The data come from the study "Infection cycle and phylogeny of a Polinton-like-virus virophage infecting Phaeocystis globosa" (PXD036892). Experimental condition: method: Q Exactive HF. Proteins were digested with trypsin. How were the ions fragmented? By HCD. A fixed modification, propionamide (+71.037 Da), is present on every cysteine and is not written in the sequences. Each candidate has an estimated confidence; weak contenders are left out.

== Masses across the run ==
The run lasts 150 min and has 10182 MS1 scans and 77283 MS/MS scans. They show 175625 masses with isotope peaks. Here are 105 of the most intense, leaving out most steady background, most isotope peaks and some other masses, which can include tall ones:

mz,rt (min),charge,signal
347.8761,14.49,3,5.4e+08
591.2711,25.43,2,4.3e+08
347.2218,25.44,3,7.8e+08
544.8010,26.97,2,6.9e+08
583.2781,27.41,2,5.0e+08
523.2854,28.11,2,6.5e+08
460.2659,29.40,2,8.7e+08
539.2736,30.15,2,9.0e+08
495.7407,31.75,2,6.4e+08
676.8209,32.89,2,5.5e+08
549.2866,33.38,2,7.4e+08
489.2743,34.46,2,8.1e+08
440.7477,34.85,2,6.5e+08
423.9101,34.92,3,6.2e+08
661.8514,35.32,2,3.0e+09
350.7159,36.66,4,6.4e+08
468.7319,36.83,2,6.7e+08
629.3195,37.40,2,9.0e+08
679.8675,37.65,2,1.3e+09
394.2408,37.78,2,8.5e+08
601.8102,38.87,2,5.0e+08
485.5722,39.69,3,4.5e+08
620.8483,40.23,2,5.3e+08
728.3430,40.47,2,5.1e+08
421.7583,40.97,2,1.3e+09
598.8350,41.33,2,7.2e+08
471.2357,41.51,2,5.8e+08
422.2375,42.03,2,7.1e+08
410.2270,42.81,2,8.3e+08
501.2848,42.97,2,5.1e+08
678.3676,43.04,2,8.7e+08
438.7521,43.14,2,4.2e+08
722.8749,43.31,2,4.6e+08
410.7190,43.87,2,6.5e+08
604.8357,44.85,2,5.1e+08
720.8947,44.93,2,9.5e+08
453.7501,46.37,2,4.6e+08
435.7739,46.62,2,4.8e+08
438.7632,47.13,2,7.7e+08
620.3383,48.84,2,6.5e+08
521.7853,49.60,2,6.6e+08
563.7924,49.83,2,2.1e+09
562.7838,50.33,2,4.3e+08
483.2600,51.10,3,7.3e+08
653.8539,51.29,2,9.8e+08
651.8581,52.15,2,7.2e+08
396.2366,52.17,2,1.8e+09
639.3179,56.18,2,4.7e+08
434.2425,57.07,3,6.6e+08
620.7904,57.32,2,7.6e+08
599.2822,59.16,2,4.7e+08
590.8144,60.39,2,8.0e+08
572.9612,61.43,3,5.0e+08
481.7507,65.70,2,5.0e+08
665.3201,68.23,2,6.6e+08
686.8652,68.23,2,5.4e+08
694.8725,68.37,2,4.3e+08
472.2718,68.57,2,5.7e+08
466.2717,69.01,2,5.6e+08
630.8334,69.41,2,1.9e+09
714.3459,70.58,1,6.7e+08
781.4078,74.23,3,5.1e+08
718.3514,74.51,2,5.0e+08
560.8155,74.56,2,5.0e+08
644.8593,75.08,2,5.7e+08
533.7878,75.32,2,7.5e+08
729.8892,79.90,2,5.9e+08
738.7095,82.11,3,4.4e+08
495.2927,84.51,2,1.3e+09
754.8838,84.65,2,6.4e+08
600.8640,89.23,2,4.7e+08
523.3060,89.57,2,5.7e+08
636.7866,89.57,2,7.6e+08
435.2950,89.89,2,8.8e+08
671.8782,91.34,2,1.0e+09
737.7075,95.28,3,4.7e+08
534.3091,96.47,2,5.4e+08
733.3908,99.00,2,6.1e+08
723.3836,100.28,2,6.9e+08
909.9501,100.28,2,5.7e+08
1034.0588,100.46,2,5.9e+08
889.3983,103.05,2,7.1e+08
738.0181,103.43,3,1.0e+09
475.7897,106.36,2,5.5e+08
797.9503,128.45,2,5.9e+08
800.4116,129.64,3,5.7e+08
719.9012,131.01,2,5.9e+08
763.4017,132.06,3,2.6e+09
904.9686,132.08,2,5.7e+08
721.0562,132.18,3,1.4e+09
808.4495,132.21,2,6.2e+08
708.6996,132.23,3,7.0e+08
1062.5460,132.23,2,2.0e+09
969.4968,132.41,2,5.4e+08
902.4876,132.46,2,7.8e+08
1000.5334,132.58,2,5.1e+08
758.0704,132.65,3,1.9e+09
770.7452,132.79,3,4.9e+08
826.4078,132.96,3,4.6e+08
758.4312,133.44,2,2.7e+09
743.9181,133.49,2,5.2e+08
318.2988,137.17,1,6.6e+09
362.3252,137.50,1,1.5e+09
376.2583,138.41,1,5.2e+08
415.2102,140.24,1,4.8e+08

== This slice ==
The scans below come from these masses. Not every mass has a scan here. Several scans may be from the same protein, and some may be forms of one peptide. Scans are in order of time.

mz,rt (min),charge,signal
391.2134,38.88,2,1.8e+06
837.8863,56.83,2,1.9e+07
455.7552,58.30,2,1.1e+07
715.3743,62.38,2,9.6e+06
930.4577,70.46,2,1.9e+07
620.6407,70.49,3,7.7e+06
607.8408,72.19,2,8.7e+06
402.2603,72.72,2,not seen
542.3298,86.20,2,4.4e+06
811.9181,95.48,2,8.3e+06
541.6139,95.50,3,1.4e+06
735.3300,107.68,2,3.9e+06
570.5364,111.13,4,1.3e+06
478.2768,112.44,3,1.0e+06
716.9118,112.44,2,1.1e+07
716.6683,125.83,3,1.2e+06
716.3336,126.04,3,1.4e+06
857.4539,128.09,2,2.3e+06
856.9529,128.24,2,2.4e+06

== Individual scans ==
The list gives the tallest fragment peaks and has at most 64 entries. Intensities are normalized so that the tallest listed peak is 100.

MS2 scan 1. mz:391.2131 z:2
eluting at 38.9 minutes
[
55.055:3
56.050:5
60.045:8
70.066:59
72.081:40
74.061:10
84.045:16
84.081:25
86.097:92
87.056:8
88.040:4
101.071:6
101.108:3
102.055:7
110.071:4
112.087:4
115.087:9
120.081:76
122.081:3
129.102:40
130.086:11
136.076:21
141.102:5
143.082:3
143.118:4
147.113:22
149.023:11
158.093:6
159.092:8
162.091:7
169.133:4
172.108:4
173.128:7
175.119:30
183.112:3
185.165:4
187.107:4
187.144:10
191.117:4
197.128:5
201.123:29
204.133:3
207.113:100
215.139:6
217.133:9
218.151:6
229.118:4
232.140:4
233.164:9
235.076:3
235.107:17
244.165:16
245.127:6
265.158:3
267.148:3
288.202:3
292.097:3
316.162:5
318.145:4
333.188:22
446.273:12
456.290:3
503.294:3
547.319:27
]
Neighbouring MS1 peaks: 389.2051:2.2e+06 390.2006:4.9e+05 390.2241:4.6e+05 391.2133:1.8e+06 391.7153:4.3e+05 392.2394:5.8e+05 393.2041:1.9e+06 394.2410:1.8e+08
Leading candidate: SFTLTGR
Assignment confidence: 0.99
Labelled peaks:
207.11  a2
86.10  L/I immonium
120.08  F immonium
175.12  y1
547.32  y5
333.19  y3
235.11  b2
446.27  y4
74.06  T immonium
187.14  internal TL-CO
60.05  a1
158.09  y1-NH3
215.14  internal TL
197.13  internal TL-H2O
316.16  y3-NH3
232.14  y2
318.15  b3-H2O
112.09  R-NH3 immonium
265.16  y5-H2O 2+

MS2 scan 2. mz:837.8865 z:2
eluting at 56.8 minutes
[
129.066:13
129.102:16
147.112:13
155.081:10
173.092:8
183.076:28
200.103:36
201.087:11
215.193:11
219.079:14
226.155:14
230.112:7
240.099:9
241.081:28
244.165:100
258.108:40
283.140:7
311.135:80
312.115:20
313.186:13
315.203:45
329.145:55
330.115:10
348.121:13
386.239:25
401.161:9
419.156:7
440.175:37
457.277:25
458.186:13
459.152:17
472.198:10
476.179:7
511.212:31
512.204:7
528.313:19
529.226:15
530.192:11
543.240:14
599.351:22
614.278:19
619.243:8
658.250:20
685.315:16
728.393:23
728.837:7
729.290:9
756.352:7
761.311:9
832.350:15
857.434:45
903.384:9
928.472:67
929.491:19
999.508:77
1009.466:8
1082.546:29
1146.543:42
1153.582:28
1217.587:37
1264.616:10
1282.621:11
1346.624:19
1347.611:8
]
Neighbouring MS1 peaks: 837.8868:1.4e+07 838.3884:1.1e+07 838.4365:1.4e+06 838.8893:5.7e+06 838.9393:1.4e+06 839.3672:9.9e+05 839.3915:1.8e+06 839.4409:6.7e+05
Leading candidate: unassigned

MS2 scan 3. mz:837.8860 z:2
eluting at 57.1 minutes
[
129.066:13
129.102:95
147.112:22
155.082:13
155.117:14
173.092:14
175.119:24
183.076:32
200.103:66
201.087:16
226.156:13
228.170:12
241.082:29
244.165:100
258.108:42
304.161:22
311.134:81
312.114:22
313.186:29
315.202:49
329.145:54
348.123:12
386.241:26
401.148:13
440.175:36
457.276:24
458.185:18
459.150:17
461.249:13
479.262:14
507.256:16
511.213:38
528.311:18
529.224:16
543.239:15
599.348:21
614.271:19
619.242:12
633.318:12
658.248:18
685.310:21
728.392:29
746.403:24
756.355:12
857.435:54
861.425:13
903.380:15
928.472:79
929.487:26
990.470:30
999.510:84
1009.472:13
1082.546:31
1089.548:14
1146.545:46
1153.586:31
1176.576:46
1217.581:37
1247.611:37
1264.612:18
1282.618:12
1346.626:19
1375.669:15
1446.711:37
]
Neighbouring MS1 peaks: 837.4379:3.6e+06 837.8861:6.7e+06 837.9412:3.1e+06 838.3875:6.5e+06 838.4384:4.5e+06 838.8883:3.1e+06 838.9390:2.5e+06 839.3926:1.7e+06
Leading candidate: unknown

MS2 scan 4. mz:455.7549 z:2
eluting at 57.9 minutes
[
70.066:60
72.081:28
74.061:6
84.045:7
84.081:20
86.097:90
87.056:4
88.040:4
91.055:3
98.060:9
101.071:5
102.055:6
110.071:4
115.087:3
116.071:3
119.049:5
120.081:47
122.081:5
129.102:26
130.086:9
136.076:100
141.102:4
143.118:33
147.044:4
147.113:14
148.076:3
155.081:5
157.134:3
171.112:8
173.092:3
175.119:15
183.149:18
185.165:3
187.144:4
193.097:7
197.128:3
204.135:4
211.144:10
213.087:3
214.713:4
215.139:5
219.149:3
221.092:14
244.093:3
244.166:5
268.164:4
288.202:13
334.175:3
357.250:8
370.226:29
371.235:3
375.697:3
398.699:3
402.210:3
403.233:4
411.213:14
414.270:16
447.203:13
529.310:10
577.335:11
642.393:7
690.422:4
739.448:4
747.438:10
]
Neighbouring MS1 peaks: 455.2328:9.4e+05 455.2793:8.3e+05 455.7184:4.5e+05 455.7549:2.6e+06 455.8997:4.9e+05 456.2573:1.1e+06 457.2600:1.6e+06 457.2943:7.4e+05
Leading candidate: YGLYGPIK
Assignment confidence: 0.99
Labelled peaks:
136.08  Y immonium
86.10  L/I immonium
70.07  P immonium
143.12  internal GL-CO
129.10  y1-H2O
84.08  K-NH3 immonium
183.15  internal PI-CO
414.27  y4
147.11  y1
221.09  b2
577.34  y5
211.14  internal PI
747.44  y7
130.09  y1-NH3
357.25  y3
171.11  internal GL
193.10  a2
155.08  internal GP
690.42  y6
268.16  internal GPI
334.18  b3

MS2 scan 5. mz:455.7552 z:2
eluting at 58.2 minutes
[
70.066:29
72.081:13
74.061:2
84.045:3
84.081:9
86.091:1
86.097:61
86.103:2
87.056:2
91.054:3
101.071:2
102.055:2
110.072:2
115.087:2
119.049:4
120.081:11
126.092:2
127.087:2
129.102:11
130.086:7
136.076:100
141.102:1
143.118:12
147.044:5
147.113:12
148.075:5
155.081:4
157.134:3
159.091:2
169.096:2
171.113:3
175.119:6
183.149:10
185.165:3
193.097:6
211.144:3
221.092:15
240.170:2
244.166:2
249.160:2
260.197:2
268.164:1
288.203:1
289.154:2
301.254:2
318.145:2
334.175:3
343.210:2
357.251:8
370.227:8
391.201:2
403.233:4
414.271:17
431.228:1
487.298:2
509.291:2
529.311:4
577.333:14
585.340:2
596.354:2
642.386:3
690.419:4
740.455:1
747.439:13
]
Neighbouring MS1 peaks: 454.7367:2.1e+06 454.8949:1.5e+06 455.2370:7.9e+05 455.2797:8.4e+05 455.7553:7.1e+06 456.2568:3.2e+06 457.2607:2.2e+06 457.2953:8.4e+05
Same precursor as scan 4 and at about the same time. Shared peaks include scan 4's b2, b3, y1, y3, y4, y5, y6 and y7.
Leading candidate: YGLYGPIK
Assignment confidence: 0.99
Labelled peaks:
136.08  Y immonium
86.10  L/I immonium
70.07  P immonium
414.27  y4
221.09  b2
577.33  y5
747.44  y7
147.11  y1
143.12  internal GL-CO
129.10  y1-H2O
183.15  internal PI-CO
84.08  K-NH3 immonium
357.25  y3
130.09  y1-NH3
193.10  a2
155.08  internal GP
690.42  y6
211.14  internal PI
171.11  internal GL
334.18  b3
127.09  internal GP-CO
318.15  internal YGP
260.20  y2
431.23  internal LYGP
268.16  internal GPI

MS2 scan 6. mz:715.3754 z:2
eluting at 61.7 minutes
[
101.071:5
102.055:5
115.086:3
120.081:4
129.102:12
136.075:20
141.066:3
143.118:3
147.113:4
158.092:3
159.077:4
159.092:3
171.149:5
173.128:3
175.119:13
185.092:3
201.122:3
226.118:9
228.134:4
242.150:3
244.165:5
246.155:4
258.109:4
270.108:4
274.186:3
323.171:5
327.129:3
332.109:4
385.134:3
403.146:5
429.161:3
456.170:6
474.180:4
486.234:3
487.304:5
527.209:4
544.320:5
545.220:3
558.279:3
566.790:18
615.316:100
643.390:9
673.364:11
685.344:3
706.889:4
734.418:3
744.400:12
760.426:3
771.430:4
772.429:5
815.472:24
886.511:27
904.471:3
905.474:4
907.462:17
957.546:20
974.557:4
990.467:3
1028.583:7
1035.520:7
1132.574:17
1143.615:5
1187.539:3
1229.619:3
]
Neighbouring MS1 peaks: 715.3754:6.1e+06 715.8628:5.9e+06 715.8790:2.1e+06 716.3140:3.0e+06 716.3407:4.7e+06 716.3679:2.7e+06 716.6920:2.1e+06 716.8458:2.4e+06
Leading candidate: LSPPQYAGEIQAR
Assignment confidence: 0.99
Labelled peaks:
615.32  y11 2+
136.08  Y immonium
566.79  y10 2+
907.46  y8
1132.57  y10
175.12  y1
744.40  y7
673.36  y6
226.12  internal PQ
1035.52  y9
102.06  E immonium
101.07  Q immonium
323.17  internal PPQ
258.11  internal AGE
246.16  y2
173.13  a2
201.12  b2
158.09  y1-NH3
185.09  internal SP
486.23  internal PPQY
242.15  internal IQ
1229.62  y11
558.28  y10-NH3 2+

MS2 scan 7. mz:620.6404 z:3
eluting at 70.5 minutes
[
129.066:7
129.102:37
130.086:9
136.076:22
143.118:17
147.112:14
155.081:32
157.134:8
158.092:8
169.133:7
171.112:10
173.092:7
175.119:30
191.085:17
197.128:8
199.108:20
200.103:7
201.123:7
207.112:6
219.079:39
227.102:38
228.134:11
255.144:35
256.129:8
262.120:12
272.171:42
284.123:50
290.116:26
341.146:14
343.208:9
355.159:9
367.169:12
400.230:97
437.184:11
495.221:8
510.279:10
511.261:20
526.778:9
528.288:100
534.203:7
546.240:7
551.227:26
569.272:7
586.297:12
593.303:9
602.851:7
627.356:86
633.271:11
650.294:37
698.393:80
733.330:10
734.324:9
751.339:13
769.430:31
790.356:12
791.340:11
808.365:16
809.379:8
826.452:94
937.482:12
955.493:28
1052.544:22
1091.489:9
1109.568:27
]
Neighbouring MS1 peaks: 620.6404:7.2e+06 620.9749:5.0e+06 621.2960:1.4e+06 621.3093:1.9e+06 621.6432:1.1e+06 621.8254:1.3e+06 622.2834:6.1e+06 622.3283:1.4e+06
Leading candidate: M[Oxidation]AAFNVTGPEGAAVQGAPR
Assignment confidence: 0.99
Labelled peaks:
528.29  y5
400.23  y4
826.45  y9
627.36  y6
698.39  y7
284.12  internal GPE
272.17  y2
219.08  b2
227.10  internal PE
650.29  b6
255.14  y2-NH3
155.08  b2-CH4SO
769.43  y8
175.12  y1
955.49  y10
1109.57  y12
551.23  b5
290.12  b3
1052.54  y11
199.11  internal PE-CO
511.26  y5-NH3
143.12  internal AV-CO
191.09  a2
808.37  b8
341.15  internal GPEG
751.34  b7
790.36  b8-H2O
586.30  b6-CH4SO
937.48  y10-H2O
262.12  a3
633.27  b6-NH3
228.13  internal VQ
437.18  b4
791.34  b8-NH3
171.11  internal AV
733.33  b7-H2O
526.78  y11 2+
355.16  internal PEGA
343.21  y3
1091.49  b11
256.13  internal TGP
158.09  y1-NH3
129.07  internal GA
534.20  b5-NH3
201.12  internal VT
200.10  internal GAA

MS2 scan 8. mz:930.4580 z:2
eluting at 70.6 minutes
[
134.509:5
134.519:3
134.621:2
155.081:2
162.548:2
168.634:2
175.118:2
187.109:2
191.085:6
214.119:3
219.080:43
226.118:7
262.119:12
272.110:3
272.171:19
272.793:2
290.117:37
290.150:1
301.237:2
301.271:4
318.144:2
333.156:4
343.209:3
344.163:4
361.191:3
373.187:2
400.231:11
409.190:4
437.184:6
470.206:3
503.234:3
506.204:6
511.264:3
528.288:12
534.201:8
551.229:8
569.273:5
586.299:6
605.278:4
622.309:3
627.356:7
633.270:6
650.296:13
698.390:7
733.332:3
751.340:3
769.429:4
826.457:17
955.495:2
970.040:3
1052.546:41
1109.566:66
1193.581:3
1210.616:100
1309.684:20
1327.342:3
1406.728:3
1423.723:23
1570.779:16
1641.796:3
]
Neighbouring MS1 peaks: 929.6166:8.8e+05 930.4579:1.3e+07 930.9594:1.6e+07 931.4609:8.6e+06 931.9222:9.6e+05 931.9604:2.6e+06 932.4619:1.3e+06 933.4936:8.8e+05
The same neutral mass as scan 7, at another charge and at about the same time. The peaks in common include that scan's y5, y6, y7, y8, y9, y10, y11 and y12.
Leading candidate: M[Oxidation]AAFNVTGPEGAAVQGAPR
Assignment confidence: 0.99
Labelled peaks:
1210.62  y13
1109.57  y12
219.08  b2
1052.55  y11
290.12  b3
1423.72  y15
1309.68  y14
272.17  y2
826.46  y9
1570.78  y16
650.30  b6
262.12  a3
528.29  y5
400.23  y4
534.20  b5-NH3
551.23  b5
698.39  y7
627.36  y6
226.12  b3-CH4SO
586.30  b6-CH4SO
437.18  b4
633.27  b6-NH3
191.09  a2
333.16  internal AFN
769.43  y8
409.19  a4
751.34  b7
511.26  y5-NH3
1193.58  y13-NH3
733.33  b7-H2O
272.11  b3-H2O
343.21  y3
214.12  internal NV
955.50  y10
155.08  b2-CH4SO
373.19  b4-CH4SO
175.12  y1
290.15  internal AAF

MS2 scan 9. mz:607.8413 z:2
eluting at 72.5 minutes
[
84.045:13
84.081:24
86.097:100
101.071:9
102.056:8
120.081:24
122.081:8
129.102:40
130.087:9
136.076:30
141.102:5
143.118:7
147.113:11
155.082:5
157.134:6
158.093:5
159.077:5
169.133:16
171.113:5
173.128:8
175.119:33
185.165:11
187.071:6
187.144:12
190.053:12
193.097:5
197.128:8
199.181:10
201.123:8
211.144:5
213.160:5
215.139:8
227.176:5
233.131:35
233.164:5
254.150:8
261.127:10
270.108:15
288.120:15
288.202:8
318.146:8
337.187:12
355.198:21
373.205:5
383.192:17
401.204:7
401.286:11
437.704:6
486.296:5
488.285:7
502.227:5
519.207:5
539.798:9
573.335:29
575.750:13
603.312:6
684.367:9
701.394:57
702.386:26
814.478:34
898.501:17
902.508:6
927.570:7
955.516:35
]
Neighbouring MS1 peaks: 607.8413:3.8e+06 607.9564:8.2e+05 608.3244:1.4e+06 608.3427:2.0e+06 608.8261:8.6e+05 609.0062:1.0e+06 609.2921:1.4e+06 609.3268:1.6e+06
Leading candidate: EGTLIQGDIIR
Assignment confidence: 0.99
Labelled peaks:
86.10  L/I immonium
701.39  y6
814.48  y7
175.12  y1
573.34  y5
383.19  b4-H2O
270.11  b3-H2O
288.12  b3
84.05  E-H2O immonium
401.29  y3
101.07  Q immonium
684.37  y6-NH3
102.06  a1
288.20  y2
927.57  y8
401.20  b4
187.07  b2
158.09  y1-NH3
159.08  a2
373.21  a4

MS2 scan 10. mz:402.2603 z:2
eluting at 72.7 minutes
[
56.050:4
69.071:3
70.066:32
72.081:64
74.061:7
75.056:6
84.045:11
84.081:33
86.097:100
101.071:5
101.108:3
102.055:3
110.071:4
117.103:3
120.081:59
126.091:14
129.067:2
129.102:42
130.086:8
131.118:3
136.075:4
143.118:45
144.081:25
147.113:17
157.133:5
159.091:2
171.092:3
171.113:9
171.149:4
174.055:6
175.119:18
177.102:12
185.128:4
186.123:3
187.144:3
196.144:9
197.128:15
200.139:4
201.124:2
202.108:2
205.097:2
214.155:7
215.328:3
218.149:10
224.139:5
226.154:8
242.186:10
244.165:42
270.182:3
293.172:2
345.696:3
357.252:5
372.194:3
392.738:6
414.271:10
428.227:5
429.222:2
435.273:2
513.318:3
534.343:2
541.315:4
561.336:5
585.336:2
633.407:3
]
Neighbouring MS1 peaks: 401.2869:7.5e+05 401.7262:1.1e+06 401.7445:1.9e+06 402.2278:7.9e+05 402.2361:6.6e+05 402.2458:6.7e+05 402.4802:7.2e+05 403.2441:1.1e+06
Leading candidate: AVVVFLR
Assignment confidence: 0.85
Labelled peaks:
86.10  L/I immonium
72.08  V immonium
120.08  F immonium
143.12  a2
175.12  y1
242.19  a3
171.11  b2
270.18  b3
633.41  y5
435.27  y3
534.34  y4

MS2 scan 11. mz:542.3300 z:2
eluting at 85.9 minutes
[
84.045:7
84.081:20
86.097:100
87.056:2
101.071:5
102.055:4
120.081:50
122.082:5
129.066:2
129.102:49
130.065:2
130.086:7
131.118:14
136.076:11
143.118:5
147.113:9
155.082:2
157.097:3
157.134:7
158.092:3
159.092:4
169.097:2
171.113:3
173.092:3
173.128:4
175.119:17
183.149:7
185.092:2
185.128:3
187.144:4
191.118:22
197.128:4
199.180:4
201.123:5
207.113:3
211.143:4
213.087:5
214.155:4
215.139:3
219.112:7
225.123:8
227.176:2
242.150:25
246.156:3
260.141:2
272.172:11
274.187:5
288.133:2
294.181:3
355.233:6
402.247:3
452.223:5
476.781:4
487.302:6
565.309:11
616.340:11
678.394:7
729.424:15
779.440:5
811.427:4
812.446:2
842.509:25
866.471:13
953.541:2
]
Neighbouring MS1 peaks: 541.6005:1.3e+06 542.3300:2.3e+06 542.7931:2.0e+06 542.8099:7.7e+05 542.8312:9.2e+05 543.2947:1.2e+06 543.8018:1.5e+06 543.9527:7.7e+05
Leading candidate: IQLLEQIAR
Assignment confidence: 0.99
Labelled peaks:
86.10  L/I immonium
242.15  b2
842.51  y7
175.12  y1
729.42  y6
616.34  y5
225.12  b2-NH3
84.05  E-H2O immonium
355.23  b3
487.30  y4
101.07  Q immonium
102.06  E immonium
476.78  y8-H2O 2+
214.16  a2
158.09  y1-NH3
246.16  y2
953.54  y8-NH3

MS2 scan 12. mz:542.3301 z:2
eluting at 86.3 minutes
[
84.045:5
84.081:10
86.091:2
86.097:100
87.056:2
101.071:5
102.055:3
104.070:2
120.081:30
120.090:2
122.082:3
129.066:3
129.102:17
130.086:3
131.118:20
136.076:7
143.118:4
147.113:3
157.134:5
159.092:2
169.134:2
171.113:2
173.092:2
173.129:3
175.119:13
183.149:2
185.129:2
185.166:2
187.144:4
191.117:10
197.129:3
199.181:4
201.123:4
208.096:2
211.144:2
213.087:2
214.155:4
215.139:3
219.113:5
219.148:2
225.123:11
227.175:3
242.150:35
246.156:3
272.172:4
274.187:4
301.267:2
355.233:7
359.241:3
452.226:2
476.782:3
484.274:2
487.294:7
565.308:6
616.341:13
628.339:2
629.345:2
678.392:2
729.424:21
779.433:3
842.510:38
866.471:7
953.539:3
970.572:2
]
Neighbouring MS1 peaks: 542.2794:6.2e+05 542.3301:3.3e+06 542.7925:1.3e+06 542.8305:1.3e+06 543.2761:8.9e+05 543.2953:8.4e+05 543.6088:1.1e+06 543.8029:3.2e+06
Same precursor as scan 11 and at about the same time. Recurring here: scan 11's b2, b3, y1, y2, y4, y5, y6 and y7.
Leading candidate: IQLLEQIAR
Assignment confidence: 0.99
Labelled peaks:
86.10  L/I immonium
842.51  y7
242.15  b2
729.42  y6
175.12  y1
616.34  y5
225.12  b2-NH3
355.23  b3
487.29  y4
101.07  Q immonium
84.05  E-H2O immonium
157.13  internal IA-CO
214.16  a2
199.18  internal LL-CO
102.06  E immonium
359.24  y3
227.18  internal LL
246.16  y2
476.78  y8-H2O 2+
953.54  y8-NH3
484.27  internal QLLE
185.13  internal IA
970.57  y8

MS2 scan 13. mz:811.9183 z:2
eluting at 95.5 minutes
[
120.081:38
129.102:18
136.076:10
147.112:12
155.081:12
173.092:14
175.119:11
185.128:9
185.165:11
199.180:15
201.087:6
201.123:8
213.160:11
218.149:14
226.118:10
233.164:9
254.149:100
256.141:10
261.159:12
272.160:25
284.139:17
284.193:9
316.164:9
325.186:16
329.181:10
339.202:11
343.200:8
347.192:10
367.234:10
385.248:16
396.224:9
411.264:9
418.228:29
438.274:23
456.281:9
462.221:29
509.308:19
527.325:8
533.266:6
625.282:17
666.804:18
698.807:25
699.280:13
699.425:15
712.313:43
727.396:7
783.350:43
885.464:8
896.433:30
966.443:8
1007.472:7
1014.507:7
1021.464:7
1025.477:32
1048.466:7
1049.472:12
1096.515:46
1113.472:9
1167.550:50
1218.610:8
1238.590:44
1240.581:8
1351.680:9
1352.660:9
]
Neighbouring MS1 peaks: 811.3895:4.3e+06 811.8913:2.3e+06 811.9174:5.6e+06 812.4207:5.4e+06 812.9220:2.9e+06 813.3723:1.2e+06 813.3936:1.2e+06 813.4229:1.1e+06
Leading candidate: ATVLAAAELASYDEAK
Assignment confidence: 0.99
Labelled peaks:
254.15  b3-H2O
1167.55  y11
1096.52  y10
1238.59  y12
712.31  y6
783.35  y7
1025.48  y9
896.43  y8
462.22  y4
272.16  b3
438.27  b5-H2O
509.31  b6-H2O
129.10  y1-H2O
625.28  y5
385.25  b4
173.09  b2
218.15  y2
155.08  b2-H2O
147.11  y1
213.16  internal VL
185.17  internal VL-CO
367.23  b4-H2O
347.19  y3
136.08  Y immonium
329.18  y3-H2O
1351.68  y13
456.28  b5
185.13  internal LA
201.12  y2-NH3
1007.47  y9-H2O
727.40  b8
201.09  internal AE
Probably mixed in: VSFAGFEGEPLAPSSK/2 at m/z 811.91, with y4 418.23, y9 885.46, y10 1014.51, b10 1021.46

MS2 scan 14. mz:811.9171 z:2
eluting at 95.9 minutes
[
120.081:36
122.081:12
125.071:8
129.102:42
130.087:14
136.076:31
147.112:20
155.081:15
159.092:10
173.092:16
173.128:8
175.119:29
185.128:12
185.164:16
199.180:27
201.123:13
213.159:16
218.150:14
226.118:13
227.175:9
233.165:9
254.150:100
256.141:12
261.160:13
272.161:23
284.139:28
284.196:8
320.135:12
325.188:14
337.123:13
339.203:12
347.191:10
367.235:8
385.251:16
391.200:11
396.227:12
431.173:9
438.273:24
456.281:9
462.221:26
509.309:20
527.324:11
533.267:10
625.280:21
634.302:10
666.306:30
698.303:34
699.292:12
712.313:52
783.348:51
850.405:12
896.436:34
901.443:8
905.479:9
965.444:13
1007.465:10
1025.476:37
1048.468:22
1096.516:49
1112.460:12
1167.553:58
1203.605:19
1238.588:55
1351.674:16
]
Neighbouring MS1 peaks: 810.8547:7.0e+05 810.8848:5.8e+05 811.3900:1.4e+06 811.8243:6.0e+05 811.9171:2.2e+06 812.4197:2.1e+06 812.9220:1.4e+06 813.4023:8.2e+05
The same precursor as scan 13 and at about the same time. Shared peaks include that scan's y6, y7, y8, y9, y10, y11, y12 and y13.
Leading candidate: ATVLAAAELASYDEAK
Assignment confidence: 0.99
Labelled peaks:
254.15  b3-H2O
1167.55  y11
1238.59  y12
712.31  y6
783.35  y7
1096.52  y10
129.10  y1-H2O
1025.48  y9
896.44  y8
136.08  Y immonium
462.22  y4
438.27  b5-H2O
272.16  b3
625.28  y5
509.31  b6-H2O
147.11  y1
1351.67  y13
173.09  b2
185.16  internal VL-CO
213.16  internal VL
155.08  b2-H2O
218.15  y2
130.09  y1-NH3
201.12  y2-NH3
185.13  internal LA
527.32  b6
1007.47  y9-H2O
347.19  y3
456.28  b5
284.20  internal VLA
367.24  b4-H2O

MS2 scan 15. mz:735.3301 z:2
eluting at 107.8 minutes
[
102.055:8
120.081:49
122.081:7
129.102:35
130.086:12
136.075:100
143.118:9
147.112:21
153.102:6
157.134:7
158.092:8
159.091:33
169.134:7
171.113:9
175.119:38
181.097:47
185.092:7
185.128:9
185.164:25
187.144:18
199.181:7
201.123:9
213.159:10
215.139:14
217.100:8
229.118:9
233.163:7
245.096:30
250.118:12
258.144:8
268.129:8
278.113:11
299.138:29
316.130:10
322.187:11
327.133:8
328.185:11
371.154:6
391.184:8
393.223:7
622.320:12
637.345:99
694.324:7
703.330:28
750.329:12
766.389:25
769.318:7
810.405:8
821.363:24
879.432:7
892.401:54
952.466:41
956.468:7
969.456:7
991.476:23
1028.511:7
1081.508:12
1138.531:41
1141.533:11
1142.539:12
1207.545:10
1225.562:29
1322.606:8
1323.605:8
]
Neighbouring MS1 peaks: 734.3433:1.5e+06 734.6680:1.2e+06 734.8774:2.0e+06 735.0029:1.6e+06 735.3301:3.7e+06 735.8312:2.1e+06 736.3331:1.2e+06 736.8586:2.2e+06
Leading candidate: M[Oxidation]PSGEWEPFAFR
Assignment confidence: 0.99
Labelled peaks:
637.35  y5
120.08  F immonium
181.10  b2-CH4SO
1138.53  y9
952.47  y7
175.12  y1
159.09  W immonium
245.10  b2
1225.56  y10
703.33  parent-CH4SO 2+
766.39  y6
1081.51  y8
322.19  y2
1207.55  y10-H2O
102.06  E immonium
1323.61  y11 iso1
217.10  a2
268.13  b3-CH4SO
1322.61  y11
158.09  y1-NH3
393.22  y3
769.32  b7-CH4SO
371.15  internal PSGE

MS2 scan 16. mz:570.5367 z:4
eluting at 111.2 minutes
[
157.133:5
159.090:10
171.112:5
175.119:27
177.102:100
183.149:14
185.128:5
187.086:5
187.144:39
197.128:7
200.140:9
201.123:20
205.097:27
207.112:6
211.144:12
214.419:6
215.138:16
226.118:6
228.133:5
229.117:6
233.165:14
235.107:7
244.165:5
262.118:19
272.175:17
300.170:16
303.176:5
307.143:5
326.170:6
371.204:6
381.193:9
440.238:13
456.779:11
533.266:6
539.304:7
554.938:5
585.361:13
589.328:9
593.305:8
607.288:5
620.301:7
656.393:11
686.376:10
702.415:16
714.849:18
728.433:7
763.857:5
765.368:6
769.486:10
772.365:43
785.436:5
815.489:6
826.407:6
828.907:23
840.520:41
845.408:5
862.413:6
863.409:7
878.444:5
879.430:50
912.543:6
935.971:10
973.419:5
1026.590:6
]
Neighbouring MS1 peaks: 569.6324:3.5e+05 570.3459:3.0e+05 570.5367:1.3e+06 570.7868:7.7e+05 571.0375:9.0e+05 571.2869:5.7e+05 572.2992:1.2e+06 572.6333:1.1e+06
Leading candidate: no peptide assigned

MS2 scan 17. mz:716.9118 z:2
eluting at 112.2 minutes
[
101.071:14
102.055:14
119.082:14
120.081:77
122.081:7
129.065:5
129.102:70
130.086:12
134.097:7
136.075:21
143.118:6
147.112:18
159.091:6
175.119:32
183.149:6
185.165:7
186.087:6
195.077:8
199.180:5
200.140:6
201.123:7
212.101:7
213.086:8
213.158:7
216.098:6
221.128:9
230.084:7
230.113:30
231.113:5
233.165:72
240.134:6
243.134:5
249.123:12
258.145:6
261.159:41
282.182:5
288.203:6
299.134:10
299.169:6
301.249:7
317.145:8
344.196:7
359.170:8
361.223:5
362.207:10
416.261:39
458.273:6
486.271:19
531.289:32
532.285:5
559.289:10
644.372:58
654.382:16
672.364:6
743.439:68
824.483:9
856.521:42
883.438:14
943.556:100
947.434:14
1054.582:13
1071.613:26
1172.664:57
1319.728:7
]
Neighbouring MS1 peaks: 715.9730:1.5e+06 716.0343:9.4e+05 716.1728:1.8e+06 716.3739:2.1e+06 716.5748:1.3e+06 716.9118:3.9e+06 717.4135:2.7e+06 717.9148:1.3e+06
Leading candidate: IFTQSLVLDQLR
Assignment confidence: 0.99
Labelled peaks:
943.56  y8
120.08  F immonium
233.17  a2
743.44  y6
644.37  y5
1172.66  y10
856.52  y7
261.16  b2
416.26  y3
531.29  y4
175.12  y1
230.11  internal TQ
1071.61  y9
101.07  Q immonium
1054.58  y9-NH3
249.12  internal FT
362.21  b3
559.29  b5-H2O
299.13  internal TQS-H2O
221.13  internal FT-CO
317.15  internal TQS
1319.73  y11
212.10  internal TQ-H2O
213.16  internal LV
344.20  b3-H2O
185.17  internal LV-CO
201.12  internal SL
672.36  b6-H2O
216.10  internal QS
288.20  y2
231.11  internal FT-H2O

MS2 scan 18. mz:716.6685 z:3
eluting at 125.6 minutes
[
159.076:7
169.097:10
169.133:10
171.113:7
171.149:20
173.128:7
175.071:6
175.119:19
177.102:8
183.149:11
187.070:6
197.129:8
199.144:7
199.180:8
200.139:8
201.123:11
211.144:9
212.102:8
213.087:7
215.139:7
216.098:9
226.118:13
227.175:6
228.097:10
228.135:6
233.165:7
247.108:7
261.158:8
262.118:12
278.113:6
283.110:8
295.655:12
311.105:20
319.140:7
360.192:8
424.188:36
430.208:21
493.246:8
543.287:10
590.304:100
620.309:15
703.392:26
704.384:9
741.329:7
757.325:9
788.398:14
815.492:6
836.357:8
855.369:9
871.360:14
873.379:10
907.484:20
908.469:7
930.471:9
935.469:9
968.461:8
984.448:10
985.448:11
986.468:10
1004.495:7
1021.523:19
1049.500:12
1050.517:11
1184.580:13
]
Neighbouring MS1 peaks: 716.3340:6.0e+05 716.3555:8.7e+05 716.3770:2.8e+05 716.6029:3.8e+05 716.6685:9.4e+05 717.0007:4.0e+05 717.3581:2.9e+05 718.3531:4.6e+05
Leading candidate: SSSAEGPM[Oxidation]SLYNGFLPNFGR at M+1
Assignment confidence: 0.80
Close rivals: SSSAEGP[Oxidation]MSLYNGFLPNFGR at M+1, 0.05
Labelled peaks under the best match:
590.30  y5
703.39  y6
907.48  y8
1021.52  y9
175.12  y1
1184.58  y10
295.66  y5 2+
493.25  y4
319.14  internal NGF
1004.50  y9-NH3
175.07  b2

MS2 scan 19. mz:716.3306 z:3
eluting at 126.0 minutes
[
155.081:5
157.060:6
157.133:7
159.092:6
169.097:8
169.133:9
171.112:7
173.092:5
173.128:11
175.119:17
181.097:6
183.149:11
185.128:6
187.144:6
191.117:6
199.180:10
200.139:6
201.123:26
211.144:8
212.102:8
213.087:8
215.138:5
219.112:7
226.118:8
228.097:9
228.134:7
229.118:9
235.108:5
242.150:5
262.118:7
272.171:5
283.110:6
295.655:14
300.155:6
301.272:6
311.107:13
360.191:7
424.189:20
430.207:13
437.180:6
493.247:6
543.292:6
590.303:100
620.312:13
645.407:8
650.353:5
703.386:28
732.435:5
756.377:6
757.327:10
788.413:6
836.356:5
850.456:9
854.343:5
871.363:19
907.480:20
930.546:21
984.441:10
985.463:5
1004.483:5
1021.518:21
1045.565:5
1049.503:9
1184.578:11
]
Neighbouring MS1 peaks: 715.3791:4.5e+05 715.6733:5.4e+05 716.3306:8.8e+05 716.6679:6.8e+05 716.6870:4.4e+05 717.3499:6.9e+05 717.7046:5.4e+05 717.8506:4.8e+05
Leading candidate: SSSAEGPM[Oxidation]SLYNGFLPNFGR
Assignment confidence: 0.90
Labelled peaks:
590.30  y5
703.39  y6
1021.52  y9
907.48  y8
175.12  y1
295.66  y5 2+
1184.58  y10
850.46  y7
493.25  y4
157.06  b2-H2O
1004.48  y9-NH3

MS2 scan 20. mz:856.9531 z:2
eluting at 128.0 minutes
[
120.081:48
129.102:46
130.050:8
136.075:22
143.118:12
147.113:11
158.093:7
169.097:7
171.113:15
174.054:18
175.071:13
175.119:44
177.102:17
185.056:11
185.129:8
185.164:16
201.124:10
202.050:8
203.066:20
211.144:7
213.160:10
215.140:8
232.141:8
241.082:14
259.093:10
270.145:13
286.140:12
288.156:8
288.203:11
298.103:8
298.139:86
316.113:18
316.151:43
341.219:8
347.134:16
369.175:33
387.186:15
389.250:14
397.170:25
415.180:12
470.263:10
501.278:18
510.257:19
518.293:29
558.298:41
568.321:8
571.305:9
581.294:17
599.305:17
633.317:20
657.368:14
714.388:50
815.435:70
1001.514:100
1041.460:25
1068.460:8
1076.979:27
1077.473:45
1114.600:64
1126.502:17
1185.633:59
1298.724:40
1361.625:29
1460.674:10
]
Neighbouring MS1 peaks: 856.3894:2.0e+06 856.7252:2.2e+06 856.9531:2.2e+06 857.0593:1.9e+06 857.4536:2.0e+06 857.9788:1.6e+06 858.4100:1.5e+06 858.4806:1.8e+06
Leading candidate: Q[Deamidated]EGVLALWTGVGPTAGR
Assignment confidence: 0.99
Labelled peaks:
1001.51  y10
815.44  y9
1114.60  y11
1185.63  y12
714.39  y8
175.12  y1
558.30  y6
1298.72  y13
397.17  b4-H2O
510.26  b5-H2O
316.11  b3
501.28  y5
599.31  b6
581.29  b6-H2O
185.16  internal VL-CO
387.19  a4
657.37  y7
241.08  b2-H2O
270.15  internal PTA
286.14  internal EGV
415.18  b4
259.09  b2
213.16  internal VL
571.31  a6
298.10  b3-H2O
232.14  y2
185.13  internal LA
341.22  internal GVLA
158.09  y1-NH3

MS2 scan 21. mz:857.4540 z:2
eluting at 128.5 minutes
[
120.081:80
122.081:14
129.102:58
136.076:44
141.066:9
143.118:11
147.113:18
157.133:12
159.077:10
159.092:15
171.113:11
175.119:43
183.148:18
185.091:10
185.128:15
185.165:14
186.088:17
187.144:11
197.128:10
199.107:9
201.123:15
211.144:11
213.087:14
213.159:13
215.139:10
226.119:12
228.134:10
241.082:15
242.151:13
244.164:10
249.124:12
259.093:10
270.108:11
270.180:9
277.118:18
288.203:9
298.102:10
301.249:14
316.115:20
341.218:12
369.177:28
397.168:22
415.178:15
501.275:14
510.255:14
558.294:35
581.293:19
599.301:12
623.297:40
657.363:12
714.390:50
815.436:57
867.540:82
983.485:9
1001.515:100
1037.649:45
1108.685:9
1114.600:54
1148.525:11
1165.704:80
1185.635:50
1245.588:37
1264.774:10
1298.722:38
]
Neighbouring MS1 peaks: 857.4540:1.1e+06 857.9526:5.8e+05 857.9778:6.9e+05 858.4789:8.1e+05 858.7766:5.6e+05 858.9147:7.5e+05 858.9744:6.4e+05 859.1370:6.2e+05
Leading candidate: Q[Deamidated]EGVLALWTGVGPTAGR at M+1
Assignment confidence: 0.90
Labelled peaks:
1001.52  y10
815.44  y9
1114.60  y11
714.39  y8
1185.64  y12
175.12  y1
1298.72  y13
558.29  y6
397.17  b4-H2O
316.12  b3
581.29  b6-H2O
241.08  b2-H2O
159.09  W immonium
415.18  b4
501.28  y5
510.26  b5-H2O
341.22  internal GVLA
599.30  b6
657.36  y7
259.09  b2
298.10  b3-H2O
270.18  internal GVL

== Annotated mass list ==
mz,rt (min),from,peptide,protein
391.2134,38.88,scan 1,SFTLTGR,Uncharacterized protein (A0A7S0EJT5)
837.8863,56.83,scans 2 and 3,unlabelled,-
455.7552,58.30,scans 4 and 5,YGLYGPIK,Mitochondrial carrier protein (A0A7S0HS83)
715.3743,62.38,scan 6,LSPPQYAGEIQAR,Uncharacterized protein (A0A7S0EJT5)
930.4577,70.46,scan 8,M[Oxidation]AAFNVTGPEGAAVQGAPR,CSD domain-containing protein (A0A7S0HXI1)
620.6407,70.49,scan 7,M[Oxidation]AAFNVTGPEGAAVQGAPR,CSD domain-containing protein (A0A7S0HXI1)
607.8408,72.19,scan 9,EGTLIQGDIIR,Uncharacterized protein (A0A7S0EJT5)
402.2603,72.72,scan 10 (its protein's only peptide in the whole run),AVVVFLR,Uncharacterized protein (A0A7S0I203) (rests on one peptide)
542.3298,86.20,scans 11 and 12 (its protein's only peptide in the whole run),IQLLEQIAR,Glutamyl/glutaminyl-tRNA synthetase class Ib anti-codon binding domain-containing protein (A0A7S0ELC1) (rests on one peptide)
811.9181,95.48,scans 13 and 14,ATVLAAAELASYDEAK,Mitochondrial carrier protein (A0A7S0HS83)
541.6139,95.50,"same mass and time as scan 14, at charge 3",ATVLAAAELASYDEAK,Mitochondrial carrier protein (A0A7S0HS83)
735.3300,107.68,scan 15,M[Oxidation]PSGEWEPFAFR,Uncharacterized protein (A0A7S0EJT5)
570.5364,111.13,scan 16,unlabelled,-
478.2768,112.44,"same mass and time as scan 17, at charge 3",IFTQSLVLDQLR,Uncharacterized protein (A0A7S0EJT5)
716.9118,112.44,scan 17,IFTQSLVLDQLR,Uncharacterized protein (A0A7S0EJT5)
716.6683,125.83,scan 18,SSSAEGPM[Oxidation]SLYNGFLPNFGR at M+1 (site uncertain),Mitochondrial carrier protein (A0A7S0HS83)
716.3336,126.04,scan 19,SSSAEGPM[Oxidation]SLYNGFLPNFGR,Mitochondrial carrier protein (A0A7S0HS83)
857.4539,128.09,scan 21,Q[Deamidated]EGVLALWTGVGPTAGR at M+1,Mitochondrial carrier protein (A0A7S0HS83)
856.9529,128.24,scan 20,Q[Deamidated]EGVLALWTGVGPTAGR,Mitochondrial carrier protein (A0A7S0HS83)

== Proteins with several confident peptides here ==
- Scans 1, 6, 9, 15 and 17: 5 peptides of Uncharacterized protein (PANT1444_LOCUS9514, A0A7S0EJT5, Phaeocystis antarctica). These scans cover residues 215-226, 626-636, 681-692, 704-716 and 1188-1194 of its 1312 residues.
- Scans 4, 5, 13, 14, 18, 19, 20 and 21: 4 peptides of Mitochondrial carrier protein (PANT1444_LOCUS14358, A0A7S0HS83, Phaeocystis antarctica). These scans cover residues 95-102, 174-206 and 270-289 of its 309 residues.